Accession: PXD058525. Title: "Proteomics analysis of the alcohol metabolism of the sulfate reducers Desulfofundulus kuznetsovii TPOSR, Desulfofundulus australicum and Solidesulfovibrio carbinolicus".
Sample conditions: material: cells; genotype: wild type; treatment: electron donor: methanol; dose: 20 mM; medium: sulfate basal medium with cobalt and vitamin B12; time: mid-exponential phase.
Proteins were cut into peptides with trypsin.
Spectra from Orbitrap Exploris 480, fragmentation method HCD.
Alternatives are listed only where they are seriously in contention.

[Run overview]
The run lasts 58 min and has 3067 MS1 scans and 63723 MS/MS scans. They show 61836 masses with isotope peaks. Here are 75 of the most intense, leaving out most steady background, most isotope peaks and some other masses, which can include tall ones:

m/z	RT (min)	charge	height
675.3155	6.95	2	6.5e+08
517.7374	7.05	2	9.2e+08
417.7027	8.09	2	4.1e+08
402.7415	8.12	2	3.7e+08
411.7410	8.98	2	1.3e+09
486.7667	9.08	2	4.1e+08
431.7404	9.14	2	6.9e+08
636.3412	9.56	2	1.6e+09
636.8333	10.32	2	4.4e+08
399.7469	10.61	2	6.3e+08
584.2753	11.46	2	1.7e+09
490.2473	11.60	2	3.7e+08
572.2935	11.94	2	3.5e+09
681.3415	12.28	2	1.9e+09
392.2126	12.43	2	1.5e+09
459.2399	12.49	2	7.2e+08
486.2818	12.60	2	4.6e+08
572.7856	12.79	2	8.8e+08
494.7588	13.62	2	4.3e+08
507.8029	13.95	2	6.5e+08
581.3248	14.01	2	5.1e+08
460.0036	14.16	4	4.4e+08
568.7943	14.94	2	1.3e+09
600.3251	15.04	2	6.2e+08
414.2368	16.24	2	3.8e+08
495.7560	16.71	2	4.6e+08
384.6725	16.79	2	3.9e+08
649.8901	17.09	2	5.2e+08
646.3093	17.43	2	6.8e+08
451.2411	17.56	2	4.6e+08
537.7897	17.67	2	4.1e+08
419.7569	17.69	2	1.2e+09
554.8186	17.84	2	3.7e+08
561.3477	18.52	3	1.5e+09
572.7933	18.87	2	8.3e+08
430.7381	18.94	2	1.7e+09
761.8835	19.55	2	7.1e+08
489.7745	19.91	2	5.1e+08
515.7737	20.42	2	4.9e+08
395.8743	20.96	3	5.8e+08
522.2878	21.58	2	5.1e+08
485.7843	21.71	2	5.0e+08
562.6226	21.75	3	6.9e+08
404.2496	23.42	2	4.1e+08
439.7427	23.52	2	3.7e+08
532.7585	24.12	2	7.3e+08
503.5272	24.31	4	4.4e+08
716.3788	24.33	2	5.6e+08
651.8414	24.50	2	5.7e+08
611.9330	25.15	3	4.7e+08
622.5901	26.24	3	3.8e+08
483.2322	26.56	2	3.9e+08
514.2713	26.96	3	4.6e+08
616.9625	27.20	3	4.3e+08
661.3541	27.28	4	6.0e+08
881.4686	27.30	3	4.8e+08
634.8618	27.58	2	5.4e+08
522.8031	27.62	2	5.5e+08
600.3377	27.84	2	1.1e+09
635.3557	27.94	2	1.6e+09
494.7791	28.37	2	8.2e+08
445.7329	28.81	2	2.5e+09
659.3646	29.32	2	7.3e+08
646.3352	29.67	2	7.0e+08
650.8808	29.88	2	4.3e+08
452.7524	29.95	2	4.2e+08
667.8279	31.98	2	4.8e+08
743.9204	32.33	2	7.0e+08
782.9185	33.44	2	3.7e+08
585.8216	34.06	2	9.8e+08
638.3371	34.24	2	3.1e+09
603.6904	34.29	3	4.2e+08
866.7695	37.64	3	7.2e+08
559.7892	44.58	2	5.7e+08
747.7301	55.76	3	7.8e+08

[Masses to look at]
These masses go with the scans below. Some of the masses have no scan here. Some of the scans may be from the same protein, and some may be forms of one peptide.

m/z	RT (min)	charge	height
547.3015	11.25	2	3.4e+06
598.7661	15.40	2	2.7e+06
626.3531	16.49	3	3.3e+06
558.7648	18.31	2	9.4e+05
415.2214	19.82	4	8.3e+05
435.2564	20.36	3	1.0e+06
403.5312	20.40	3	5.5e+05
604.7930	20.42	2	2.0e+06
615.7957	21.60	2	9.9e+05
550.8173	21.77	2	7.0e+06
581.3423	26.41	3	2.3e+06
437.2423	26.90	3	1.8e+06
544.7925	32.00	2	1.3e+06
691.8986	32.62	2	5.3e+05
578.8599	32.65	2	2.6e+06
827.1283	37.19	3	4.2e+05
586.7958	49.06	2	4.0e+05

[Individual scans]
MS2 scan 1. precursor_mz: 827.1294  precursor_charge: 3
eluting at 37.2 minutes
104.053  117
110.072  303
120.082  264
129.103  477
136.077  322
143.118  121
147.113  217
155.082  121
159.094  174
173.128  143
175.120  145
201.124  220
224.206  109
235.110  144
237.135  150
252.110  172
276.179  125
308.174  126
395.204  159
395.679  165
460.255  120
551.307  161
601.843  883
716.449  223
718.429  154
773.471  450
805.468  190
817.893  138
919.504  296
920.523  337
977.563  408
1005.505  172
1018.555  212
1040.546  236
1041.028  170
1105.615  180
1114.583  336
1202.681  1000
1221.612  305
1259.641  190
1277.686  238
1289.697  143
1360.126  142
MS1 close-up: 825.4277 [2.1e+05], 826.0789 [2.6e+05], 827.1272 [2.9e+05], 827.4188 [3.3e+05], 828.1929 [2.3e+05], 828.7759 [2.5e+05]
Proposed sequence: VHGTPLLSGGVTASPGAGFGPVFVVR
Conf.: 99%
Source protein: Phosphoenolpyruvate synthase (C3Y92_01910, A0A4P6HTA3, Solidesulfovibrio carbinolicus)
Assigned peaks: 110.072 (H immonium), 120.082 (F immonium), 155.082 (PG internal), 173.128 (LS-CO internal), 175.120 (y1), 201.124 (LS internal), 237.135 (b2), 395.204 (b4), 460.255 (b10++), 551.307 (b12-H2O++), 601.843 (y12++), 716.449 (y6), 718.429 (b7), 773.471 (y7), 805.468 (b8), 919.504 (b10), 920.523 (y8), 977.563 (y9), 1018.555 (b11), 1105.615 (y11), 1202.681 (y12), 1277.686 (b14), 1289.697 (y13)

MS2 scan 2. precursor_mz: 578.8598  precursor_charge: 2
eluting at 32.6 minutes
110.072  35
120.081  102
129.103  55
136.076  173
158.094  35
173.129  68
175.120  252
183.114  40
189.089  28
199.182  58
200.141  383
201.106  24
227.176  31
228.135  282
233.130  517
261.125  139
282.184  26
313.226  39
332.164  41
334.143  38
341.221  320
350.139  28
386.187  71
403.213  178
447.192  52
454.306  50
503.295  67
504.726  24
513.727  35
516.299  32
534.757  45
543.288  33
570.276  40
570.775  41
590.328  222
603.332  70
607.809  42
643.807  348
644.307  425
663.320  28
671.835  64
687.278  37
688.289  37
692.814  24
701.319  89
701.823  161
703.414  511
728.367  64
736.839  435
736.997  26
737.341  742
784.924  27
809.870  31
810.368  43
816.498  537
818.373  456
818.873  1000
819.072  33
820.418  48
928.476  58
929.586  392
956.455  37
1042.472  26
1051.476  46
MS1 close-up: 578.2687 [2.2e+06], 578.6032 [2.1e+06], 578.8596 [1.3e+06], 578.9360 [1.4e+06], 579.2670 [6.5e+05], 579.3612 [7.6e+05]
Proposed sequence: NLLILSSQIR
Conf.: 99%
Source protein: Phosphoenolpyruvate synthase (C3Y92_01910, A0A4P6HTA3, Solidesulfovibrio carbinolicus)
Assigned peaks: 158.094 (y1-NH3), 175.120 (y1), 200.141 (a2), 228.135 (b2), 313.226 (a3), 341.221 (b3), 454.306 (b4), 503.295 (y4), 590.328 (y5), 703.414 (y6), 816.498 (y7), 929.586 (y8)

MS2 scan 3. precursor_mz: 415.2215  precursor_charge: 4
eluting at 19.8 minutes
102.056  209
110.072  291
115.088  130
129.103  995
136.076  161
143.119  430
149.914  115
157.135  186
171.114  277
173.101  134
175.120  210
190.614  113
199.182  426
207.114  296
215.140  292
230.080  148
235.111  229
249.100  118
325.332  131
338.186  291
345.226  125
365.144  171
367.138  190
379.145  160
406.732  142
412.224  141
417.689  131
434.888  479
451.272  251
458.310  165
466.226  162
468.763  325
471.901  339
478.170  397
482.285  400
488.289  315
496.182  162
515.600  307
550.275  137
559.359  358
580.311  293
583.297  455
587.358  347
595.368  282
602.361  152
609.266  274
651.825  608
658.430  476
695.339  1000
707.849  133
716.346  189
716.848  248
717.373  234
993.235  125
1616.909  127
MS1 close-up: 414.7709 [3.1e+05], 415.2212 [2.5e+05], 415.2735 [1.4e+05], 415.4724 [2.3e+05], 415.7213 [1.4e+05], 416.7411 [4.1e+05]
Proposed sequence: LIEHNDLKDEIYR
Conf.: 99%
Source protein: Phosphoenolpyruvate synthase (C3Y92_01910, A0A4P6HTA3, Solidesulfovibrio carbinolicus)
Assigned peaks: 102.056 (E immonium), 110.072 (H immonium), 136.076 (Y immonium), 175.120 (y1), 199.182 (a2), 338.186 (y2), 367.138 (HND internal), 412.224 (y6++), 434.888 (y10+++), 451.272 (y3), 468.763 (y7++), 496.182 (EHND internal), 515.600 (y12+++), 580.311 (y4), 583.297 (y9++), 651.825 (y10++), 695.339 (y5), 716.346 (y11++), 716.848 (y11++ isotope)

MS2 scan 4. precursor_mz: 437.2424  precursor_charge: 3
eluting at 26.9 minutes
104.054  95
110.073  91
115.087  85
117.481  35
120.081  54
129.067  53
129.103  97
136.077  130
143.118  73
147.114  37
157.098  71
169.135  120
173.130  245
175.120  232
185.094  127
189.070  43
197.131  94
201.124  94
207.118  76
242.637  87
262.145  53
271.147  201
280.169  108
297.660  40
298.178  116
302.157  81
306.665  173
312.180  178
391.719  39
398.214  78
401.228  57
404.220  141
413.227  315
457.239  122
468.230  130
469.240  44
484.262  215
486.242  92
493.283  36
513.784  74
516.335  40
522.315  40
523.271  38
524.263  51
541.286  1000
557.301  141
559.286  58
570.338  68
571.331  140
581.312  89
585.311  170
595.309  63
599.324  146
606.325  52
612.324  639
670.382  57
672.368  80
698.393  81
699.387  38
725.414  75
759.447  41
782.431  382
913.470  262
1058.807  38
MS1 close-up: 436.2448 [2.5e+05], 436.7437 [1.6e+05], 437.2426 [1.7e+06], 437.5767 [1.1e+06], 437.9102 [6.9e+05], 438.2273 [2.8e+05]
Proposed sequence: VPSIMGLAGATHR
Conf.: 99%
Source protein: Phosphoenolpyruvate synthase (C3Y92_01910, A0A4P6HTA3, Solidesulfovibrio carbinolicus)
Assigned peaks: 104.054 (M immonium), 110.073 (H immonium), 129.067 (AG internal), 157.098 (PS-CO internal), 169.135 (a2), 173.130 (SI-CO internal), 175.120 (y1), 185.094 (PS internal), 189.070 (MG internal), 197.131 (b2), 201.124 (SI internal), 207.118 (y3++), 242.637 (y4++), 262.145 (y5-H2O++), 271.147 (y5++), 280.169 (PSI-H2O internal), 297.660 (y6-H2O++), 298.178 (PSI internal), 302.157 (IMG internal), 306.665 (y6++), 312.180 (y2), 391.719 (y8++), 404.220 (y12+++), 413.227 (y3), 457.239 (y9++), 484.262 (y4), 486.242 (PSIMG internal), 513.784 (y10++), 523.271 (y5-H2O), 524.263 (y5-NH3), 541.286 (y5), 557.301 (y11++), 585.311 (b6), 599.324 (PSIMGL internal), 612.324 (y6), 698.393 (b7), 725.414 (y7), 782.431 (y8), 913.470 (y9)

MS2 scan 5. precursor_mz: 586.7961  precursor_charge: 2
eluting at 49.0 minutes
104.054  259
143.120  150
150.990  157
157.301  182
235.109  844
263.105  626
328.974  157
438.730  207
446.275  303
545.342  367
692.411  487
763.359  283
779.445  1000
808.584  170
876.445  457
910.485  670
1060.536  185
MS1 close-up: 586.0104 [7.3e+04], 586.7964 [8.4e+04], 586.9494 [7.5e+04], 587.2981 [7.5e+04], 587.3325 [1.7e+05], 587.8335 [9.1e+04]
Proposed sequence: DFMSFVASIR
Conf.: 99%
Source protein: GTP 3',8-cyclase (moaA, A0A4P6HQA5, Solidesulfovibrio carbinolicus)
Assigned peaks: 104.054 (M immonium), 235.109 (a2), 263.105 (b2), 446.275 (y4), 545.342 (y5), 692.411 (y6), 779.445 (y7), 910.485 (y8)

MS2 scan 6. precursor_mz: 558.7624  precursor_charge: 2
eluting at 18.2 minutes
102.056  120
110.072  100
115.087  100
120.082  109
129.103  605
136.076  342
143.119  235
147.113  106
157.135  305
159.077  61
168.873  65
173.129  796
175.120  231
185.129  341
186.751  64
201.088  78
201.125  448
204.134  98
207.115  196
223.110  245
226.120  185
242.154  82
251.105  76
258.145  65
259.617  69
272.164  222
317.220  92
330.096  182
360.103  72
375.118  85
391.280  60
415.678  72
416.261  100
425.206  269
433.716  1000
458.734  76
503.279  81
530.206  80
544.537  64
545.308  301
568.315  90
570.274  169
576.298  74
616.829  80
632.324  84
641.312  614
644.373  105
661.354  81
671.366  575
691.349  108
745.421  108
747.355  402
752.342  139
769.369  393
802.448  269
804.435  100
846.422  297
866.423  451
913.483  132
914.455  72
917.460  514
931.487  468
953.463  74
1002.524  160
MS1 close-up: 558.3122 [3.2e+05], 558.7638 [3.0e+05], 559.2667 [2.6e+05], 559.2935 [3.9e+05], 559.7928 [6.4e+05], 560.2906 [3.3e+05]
Proposed sequence: YSPQAMTYR
Conf.: 99%
Source protein: Phosphoenolpyruvate synthase (C3Y92_01910, A0A4P6HTA3, Solidesulfovibrio carbinolicus)
Assigned peaks: 136.076 (Y immonium), 175.120 (y1), 223.110 (a2), 251.105 (b2), 425.206 (y7-NH3++), 433.716 (y7++), 570.274 (y4), 641.312 (y5), 752.342 (y6-NH3), 769.369 (y6), 866.423 (y7), 953.463 (y8)
Looks chimeric with: LAEGTVELQR [z=2] - 185.129 (b2), 416.261 (y3), 545.308 (y4), 644.373 (y5), 745.421 (y6), 802.448 (y7), 931.487 (y8), 1002.524 (y9)

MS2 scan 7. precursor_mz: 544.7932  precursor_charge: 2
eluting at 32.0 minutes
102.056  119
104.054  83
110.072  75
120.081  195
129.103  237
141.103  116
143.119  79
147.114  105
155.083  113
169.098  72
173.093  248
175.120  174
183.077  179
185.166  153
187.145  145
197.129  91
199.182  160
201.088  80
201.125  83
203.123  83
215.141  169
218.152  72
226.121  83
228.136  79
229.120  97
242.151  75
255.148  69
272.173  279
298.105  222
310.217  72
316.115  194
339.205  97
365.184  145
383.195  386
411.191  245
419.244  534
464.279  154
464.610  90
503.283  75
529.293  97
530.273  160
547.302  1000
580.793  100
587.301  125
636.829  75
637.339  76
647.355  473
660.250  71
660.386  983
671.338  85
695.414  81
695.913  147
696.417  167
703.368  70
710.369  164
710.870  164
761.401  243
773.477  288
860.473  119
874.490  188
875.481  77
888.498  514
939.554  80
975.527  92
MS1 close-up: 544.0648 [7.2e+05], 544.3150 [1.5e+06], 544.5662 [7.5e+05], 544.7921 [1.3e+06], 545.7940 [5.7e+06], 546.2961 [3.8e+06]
Proposed sequence: EADLLQFPR
Conf.: 99%
Source protein: Phosphoenolpyruvate synthase (C3Y92_01910, A0A4P6HTA3, Solidesulfovibrio carbinolicus)
Assigned peaks: 102.056 (a1), 120.081 (F immonium), 173.093 (a2), 175.120 (y1), 183.077 (b2-H2O), 201.088 (b2), 201.125 (DL-CO internal), 229.120 (DL internal), 242.151 (LQ internal), 255.148 (y2-NH3), 272.173 (y2), 298.105 (b3-H2O), 316.115 (b3), 411.191 (b4-H2O), 419.244 (y3), 529.293 (y4-H2O), 530.273 (y4-NH3), 547.302 (y4), 660.386 (y5), 773.477 (y6), 888.498 (y7)

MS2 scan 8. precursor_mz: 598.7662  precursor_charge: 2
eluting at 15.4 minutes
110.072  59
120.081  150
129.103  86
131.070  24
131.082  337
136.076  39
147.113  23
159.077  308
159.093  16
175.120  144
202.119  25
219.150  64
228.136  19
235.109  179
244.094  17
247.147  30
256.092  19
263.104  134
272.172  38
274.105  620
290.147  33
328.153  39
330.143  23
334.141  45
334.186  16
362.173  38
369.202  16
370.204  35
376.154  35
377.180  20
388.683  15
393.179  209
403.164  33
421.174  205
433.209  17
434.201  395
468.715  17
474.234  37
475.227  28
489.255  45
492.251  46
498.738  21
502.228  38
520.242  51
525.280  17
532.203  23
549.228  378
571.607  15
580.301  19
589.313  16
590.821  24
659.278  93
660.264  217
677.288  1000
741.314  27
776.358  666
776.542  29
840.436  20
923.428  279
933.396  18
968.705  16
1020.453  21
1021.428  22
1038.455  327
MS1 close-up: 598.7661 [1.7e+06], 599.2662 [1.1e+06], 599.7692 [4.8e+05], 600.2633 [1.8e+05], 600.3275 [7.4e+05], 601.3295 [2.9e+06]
Proposed sequence: SADFVQDGSDR
Conf.: 99%
Source protein: GTP 3',8-cyclase (moaA, A0A4P6HQA5, Solidesulfovibrio carbinolicus)
Assigned peaks: 120.081 (F immonium), 131.082 (a2), 159.077 (b2), 175.120 (y1), 219.150 (FV-CO internal), 228.136 (VQ internal), 235.109 (DF-CO internal), 244.094 (QD internal), 247.147 (FV internal), 256.092 (b3-H2O), 263.104 (DF internal), 274.105 (b3), 290.147 (y2), 330.143 (y6-H2O++), 334.141 (ADF internal), 362.173 (DFV internal), 377.180 (y3), 388.683 (y7++), 393.179 (a4), 403.164 (b4-H2O), 421.174 (b4), 433.209 (ADFV internal), 434.201 (y4), 492.251 (a5), 502.228 (b5-H2O), 520.242 (b5), 532.203 (y5-NH3), 549.228 (y5), 659.278 (y6-H2O), 660.264 (y6-NH3), 677.288 (y6), 776.358 (y7), 923.428 (y8), 1021.428 (y9-NH3), 1038.455 (y9)

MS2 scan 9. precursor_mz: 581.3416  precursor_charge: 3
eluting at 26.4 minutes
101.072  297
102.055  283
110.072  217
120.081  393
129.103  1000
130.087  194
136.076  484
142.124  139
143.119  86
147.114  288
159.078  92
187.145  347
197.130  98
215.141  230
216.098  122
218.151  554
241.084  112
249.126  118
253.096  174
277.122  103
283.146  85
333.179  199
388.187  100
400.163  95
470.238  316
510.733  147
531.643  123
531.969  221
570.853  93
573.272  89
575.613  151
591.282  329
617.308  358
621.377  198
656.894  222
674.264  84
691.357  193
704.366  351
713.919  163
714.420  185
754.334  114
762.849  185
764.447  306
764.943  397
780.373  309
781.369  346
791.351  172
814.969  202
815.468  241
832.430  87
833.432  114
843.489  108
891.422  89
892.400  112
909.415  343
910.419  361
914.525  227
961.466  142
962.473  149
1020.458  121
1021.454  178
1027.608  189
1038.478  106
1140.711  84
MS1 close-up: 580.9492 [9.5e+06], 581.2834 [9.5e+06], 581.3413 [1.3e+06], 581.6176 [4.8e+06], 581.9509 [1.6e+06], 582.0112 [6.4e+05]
Proposed sequence: ITTNATLLAGRPAMLAK
Conf.: 99%
Source protein: GTP 3',8-cyclase (moaA, A0A4P6HQA5, Solidesulfovibrio carbinolicus)
Assigned peaks: 129.103 (y1-H2O), 130.087 (y1-NH3), 147.114 (y1), 187.145 (a2), 197.130 (b2-H2O), 215.141 (b2), 218.151 (y2), 388.187 (TTNA internal), 570.853 (y11++), 621.377 (y12++), 656.894 (y13++), 713.919 (y14++), 714.420 (y14++ isotope), 764.447 (y15++), 764.943 (y15++ isotope), 814.969 (y16++), 815.468 (y16++ isotope), 843.489 (y8), 914.525 (y9), 1027.608 (y10), 1140.711 (y11)
Looks chimeric with: KFEEGLQEYFHNAK [z=3] - 591.282 (b5), 704.366 (b6), 832.430 (b7), 961.466 (b8)

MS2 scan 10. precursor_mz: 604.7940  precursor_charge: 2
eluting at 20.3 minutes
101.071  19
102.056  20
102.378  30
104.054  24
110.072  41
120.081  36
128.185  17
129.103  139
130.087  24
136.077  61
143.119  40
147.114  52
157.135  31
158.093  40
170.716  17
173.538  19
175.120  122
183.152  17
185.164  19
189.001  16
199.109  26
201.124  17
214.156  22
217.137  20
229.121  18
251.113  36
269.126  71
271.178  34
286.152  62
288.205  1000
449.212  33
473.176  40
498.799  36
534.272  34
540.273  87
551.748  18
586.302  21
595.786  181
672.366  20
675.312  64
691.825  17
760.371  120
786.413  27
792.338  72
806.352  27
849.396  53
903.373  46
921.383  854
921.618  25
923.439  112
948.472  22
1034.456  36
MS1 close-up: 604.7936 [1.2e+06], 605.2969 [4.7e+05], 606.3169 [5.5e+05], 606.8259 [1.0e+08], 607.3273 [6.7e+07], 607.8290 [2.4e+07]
Proposed sequence: ERYPEMDLR
Conf.: 99%
Source protein: GTP 3',8-cyclase (moaA, A0A4P6HQA5, Solidesulfovibrio carbinolicus)
Assigned peaks: 102.056 (a1), 104.054 (M immonium), 136.077 (Y immonium), 158.093 (y1-NH3), 175.120 (y1), 201.124 (DL-CO internal), 229.121 (DL internal), 269.126 (b2-NH3), 271.178 (y2-NH3), 286.152 (b2), 288.205 (y2), 449.212 (b3), 473.176 (PEMD internal), 534.272 (y4), 540.273 (y8++), 595.786 (prec-H2O++), 675.312 (b5), 760.371 (y6), 806.352 (b6), 903.373 (b7-H2O), 921.383 (b7), 923.439 (y7), 1034.456 (b8)

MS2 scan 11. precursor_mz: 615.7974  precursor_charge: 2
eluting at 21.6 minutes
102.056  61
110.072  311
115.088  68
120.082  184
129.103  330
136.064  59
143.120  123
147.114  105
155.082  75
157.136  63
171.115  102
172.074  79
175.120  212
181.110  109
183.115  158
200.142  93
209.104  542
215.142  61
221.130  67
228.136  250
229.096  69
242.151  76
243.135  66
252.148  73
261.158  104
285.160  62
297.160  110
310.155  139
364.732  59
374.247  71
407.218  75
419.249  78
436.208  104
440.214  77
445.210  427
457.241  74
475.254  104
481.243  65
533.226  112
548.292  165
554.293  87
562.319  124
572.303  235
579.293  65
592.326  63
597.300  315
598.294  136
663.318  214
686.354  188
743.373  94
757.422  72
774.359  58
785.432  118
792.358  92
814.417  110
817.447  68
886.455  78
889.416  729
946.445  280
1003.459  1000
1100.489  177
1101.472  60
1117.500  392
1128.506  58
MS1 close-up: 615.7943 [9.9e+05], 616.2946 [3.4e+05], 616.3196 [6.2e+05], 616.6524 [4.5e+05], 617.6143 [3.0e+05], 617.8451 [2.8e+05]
Proposed sequence: INGGPEDEMLR
Conf.: 99%
Source protein: Phosphoenolpyruvate synthase (C3Y92_01910, A0A4P6HTA3, Solidesulfovibrio carbinolicus)
Assigned peaks: 102.056 (E immonium), 155.082 (GP internal), 172.074 (NG internal), 175.120 (y1), 200.142 (a2), 228.136 (b2), 229.096 (NGG internal), 285.160 (b3), 419.249 (y3), 436.208 (y7-H2O++), 445.210 (y7++), 548.292 (y4), 663.318 (y5), 774.359 (y6-H2O), 792.358 (y6), 889.416 (y7), 946.445 (y8), 1003.459 (y9), 1100.489 (y10-NH3), 1117.500 (y10)

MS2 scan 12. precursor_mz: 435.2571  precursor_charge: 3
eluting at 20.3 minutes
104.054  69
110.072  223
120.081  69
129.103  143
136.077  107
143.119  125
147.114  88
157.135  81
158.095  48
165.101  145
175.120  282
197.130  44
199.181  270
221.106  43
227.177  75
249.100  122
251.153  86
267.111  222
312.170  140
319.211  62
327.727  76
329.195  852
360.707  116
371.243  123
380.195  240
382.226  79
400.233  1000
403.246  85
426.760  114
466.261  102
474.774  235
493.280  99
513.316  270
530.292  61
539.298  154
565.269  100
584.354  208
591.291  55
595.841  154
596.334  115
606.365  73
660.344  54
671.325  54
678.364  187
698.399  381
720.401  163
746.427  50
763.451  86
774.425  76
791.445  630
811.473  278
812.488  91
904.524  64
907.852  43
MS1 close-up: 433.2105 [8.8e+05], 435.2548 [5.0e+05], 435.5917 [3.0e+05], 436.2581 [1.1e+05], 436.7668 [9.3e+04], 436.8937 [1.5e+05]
Proposed sequence: IIEHLNAIAPGR
Conf.: 99%
Source protein: Phosphoenolpyruvate synthase (C3Y92_01910, A0A4P6HTA3, Solidesulfovibrio carbinolicus)
Assigned peaks: 110.072 (H immonium), 158.095 (y1-NH3), 165.101 (y3++), 175.120 (y1), 199.181 (a2), 227.177 (b2), 249.100 (EH-H2O internal), 251.153 (HL internal), 267.111 (EH internal), 312.170 (y3-NH3), 329.195 (y3), 360.707 (b6++), 380.195 (IEH internal), 400.233 (y4), 466.261 (y9-NH3++), 474.774 (y9++), 493.280 (b4), 513.316 (y5), 530.292 (y10-H2O++), 539.298 (y10++), 584.354 (y6), 595.841 (y11++), 606.365 (b5), 698.399 (y7), 720.401 (b6), 763.451 (a7), 774.425 (b7-NH3), 791.445 (b7), 904.524 (b8)

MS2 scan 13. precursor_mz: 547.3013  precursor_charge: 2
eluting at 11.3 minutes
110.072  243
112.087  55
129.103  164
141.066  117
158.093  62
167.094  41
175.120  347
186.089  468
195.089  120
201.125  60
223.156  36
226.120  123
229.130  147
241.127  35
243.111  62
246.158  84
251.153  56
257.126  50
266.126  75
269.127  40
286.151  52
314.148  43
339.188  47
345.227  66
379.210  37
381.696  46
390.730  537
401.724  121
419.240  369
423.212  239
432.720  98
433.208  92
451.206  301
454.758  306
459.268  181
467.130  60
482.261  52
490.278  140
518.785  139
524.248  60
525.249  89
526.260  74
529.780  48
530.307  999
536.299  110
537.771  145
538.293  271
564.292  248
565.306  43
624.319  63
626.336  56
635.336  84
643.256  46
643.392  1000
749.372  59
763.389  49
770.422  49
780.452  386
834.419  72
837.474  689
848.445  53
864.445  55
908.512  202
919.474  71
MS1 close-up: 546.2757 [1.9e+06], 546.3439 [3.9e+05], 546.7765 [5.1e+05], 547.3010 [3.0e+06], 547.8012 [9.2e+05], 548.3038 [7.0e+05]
Proposed sequence: GGAAGHLANVAR
Conf.: 99%
Source protein: Phosphoenolpyruvate synthase (C3Y92_01910, A0A4P6HTA3, Solidesulfovibrio carbinolicus)
Assigned peaks: 110.072 (H immonium), 112.087 (R-NH3 immonium), 158.093 (a3), 167.094 (GH-CO internal), 175.120 (y1), 186.089 (b3), 195.089 (GH internal), 223.156 (HL-CO internal), 229.130 (y2-NH3), 246.158 (y2), 251.153 (HL internal), 257.126 (b4), 266.126 (AGH internal), 286.151 (a5), 314.148 (b5), 345.227 (y3), 379.210 (AGHL internal), 390.730 (y7++), 419.240 (y8++), 423.212 (a6), 451.206 (b6), 454.758 (y9++), 459.268 (y4), 490.278 (y10++), 518.785 (y11++), 530.307 (y5), 536.299 (a7), 538.293 (prec-H2O++), 564.292 (b7), 635.336 (b8), 643.392 (y6), 749.372 (b9), 780.452 (y7), 837.474 (y8), 848.445 (b10), 908.512 (y9), 919.474 (b11)

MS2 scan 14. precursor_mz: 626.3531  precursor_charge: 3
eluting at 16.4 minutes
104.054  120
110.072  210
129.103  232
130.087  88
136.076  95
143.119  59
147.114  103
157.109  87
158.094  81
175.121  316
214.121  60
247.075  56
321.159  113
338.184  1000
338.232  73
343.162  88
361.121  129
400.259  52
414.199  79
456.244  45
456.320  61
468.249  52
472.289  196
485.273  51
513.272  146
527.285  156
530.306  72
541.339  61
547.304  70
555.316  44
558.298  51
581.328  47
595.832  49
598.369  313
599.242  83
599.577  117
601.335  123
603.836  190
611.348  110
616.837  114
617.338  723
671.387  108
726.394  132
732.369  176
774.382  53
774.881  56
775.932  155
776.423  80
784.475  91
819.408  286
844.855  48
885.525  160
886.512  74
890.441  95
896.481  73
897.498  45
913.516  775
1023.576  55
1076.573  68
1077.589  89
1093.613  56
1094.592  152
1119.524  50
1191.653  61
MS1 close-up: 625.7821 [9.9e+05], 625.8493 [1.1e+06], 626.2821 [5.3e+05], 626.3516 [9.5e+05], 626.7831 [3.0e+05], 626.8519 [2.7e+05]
Proposed sequence: AAAIVTEKGGAAGHLANVAR
Conf.: 90%
Source protein: Phosphoenolpyruvate synthase (C3Y92_01910, A0A4P6HTA3, Solidesulfovibrio carbinolicus)
Assigned peaks: 110.072 (H immonium), 157.109 (y1-H2O), 158.094 (y1-NH3), 175.121 (y1), 214.121 (b3), 485.273 (b11++), 513.272 (y5-NH3), 530.306 (y5), 547.304 (y12++), 555.316 (y17+++), 611.348 (y13++), 726.394 (y15++), 775.932 (y16++), 784.475 (b8), 1076.573 (y12-NH3), 1093.613 (y12)
Looks chimeric with: MDNASMEPTVR [z=2] - 247.075 (b2), 361.121 (b3), 472.289 (y4), 601.335 (y5), 819.408 (y7), 890.441 (y8), 1119.524 (y10)

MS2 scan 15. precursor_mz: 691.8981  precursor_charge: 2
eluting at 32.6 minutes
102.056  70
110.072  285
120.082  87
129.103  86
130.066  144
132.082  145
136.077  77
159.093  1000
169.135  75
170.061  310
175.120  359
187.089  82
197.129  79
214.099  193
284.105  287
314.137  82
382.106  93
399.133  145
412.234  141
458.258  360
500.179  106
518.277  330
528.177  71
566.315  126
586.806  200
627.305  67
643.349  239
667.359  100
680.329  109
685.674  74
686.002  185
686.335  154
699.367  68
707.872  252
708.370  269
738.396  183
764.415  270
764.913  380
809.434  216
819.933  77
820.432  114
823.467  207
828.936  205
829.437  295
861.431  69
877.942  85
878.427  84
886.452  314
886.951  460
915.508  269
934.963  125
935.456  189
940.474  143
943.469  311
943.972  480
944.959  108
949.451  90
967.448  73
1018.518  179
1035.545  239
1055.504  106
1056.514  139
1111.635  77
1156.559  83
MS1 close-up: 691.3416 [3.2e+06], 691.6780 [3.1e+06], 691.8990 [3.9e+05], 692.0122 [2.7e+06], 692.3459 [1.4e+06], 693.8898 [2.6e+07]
Proposed sequence: TGLPVPPGFAVTAR
Conf.: 30%
Source protein: Phosphoenolpyruvate synthase (C3Y92_01910, A0A4P6HTA3, Solidesulfovibrio carbinolicus), if the peptide is right
Assigned peaks: 120.082 (F immonium), 175.120 (y1), 458.258 (y9++), 915.508 (y9), 1111.635 (y11)

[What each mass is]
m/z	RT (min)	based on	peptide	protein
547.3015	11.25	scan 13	GGAAGHLANVAR	Phosphoenolpyruvate synthase (A0A4P6HTA3)
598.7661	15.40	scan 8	SADFVQDGSDR	moaA
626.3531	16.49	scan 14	AAAIVTEKGGAAGHLANVAR	Phosphoenolpyruvate synthase (A0A4P6HTA3)
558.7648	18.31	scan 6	YSPQAMTYR	Phosphoenolpyruvate synthase (A0A4P6HTA3)
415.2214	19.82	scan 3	LIEHNDLKDEIYR	Phosphoenolpyruvate synthase (A0A4P6HTA3)
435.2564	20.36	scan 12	IIEHLNAIAPGR	Phosphoenolpyruvate synthase (A0A4P6HTA3)
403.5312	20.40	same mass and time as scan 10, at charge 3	ERYPEMDLR	moaA
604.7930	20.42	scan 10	ERYPEMDLR	moaA
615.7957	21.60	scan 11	INGGPEDEMLR	Phosphoenolpyruvate synthase (A0A4P6HTA3)
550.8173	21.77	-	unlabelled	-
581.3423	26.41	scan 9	ITTNATLLAGRPAMLAK	moaA
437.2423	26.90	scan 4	VPSIMGLAGATHR	Phosphoenolpyruvate synthase (A0A4P6HTA3)
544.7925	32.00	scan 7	EADLLQFPR	Phosphoenolpyruvate synthase (A0A4P6HTA3)
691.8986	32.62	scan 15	TGLPVPPGFAVTAR (only a guess)	Phosphoenolpyruvate synthase (A0A4P6HTA3), if the peptide is right
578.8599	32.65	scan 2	NLLILSSQIR	Phosphoenolpyruvate synthase (A0A4P6HTA3)
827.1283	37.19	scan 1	VHGTPLLSGGVTASPGAGFGPVFVVR	Phosphoenolpyruvate synthase (A0A4P6HTA3)
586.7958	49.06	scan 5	DFMSFVASIR	moaA

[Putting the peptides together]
- Scans 1, 2, 3, 4, 6, 7, 11, 12, 13 and 14: 10 peptides of Phosphoenolpyruvate synthase (C3Y92_01910, A0A4P6HTA3, Solidesulfovibrio carbinolicus). These scans cover residues 86-97, 175-187, 199-208, 284-292, 457-482, 484-492, 512-531, 535-547 and 816-826 of its 885 residues. Scan 15 may belong here too.
- Scans 5, 8, 9 and 10: 4 peptides of GTP 3',8-cyclase (moaA, A0A4P6HQA5, Solidesulfovibrio carbinolicus). These scans cover residues 82-117 and 222-232 of its 335 residues.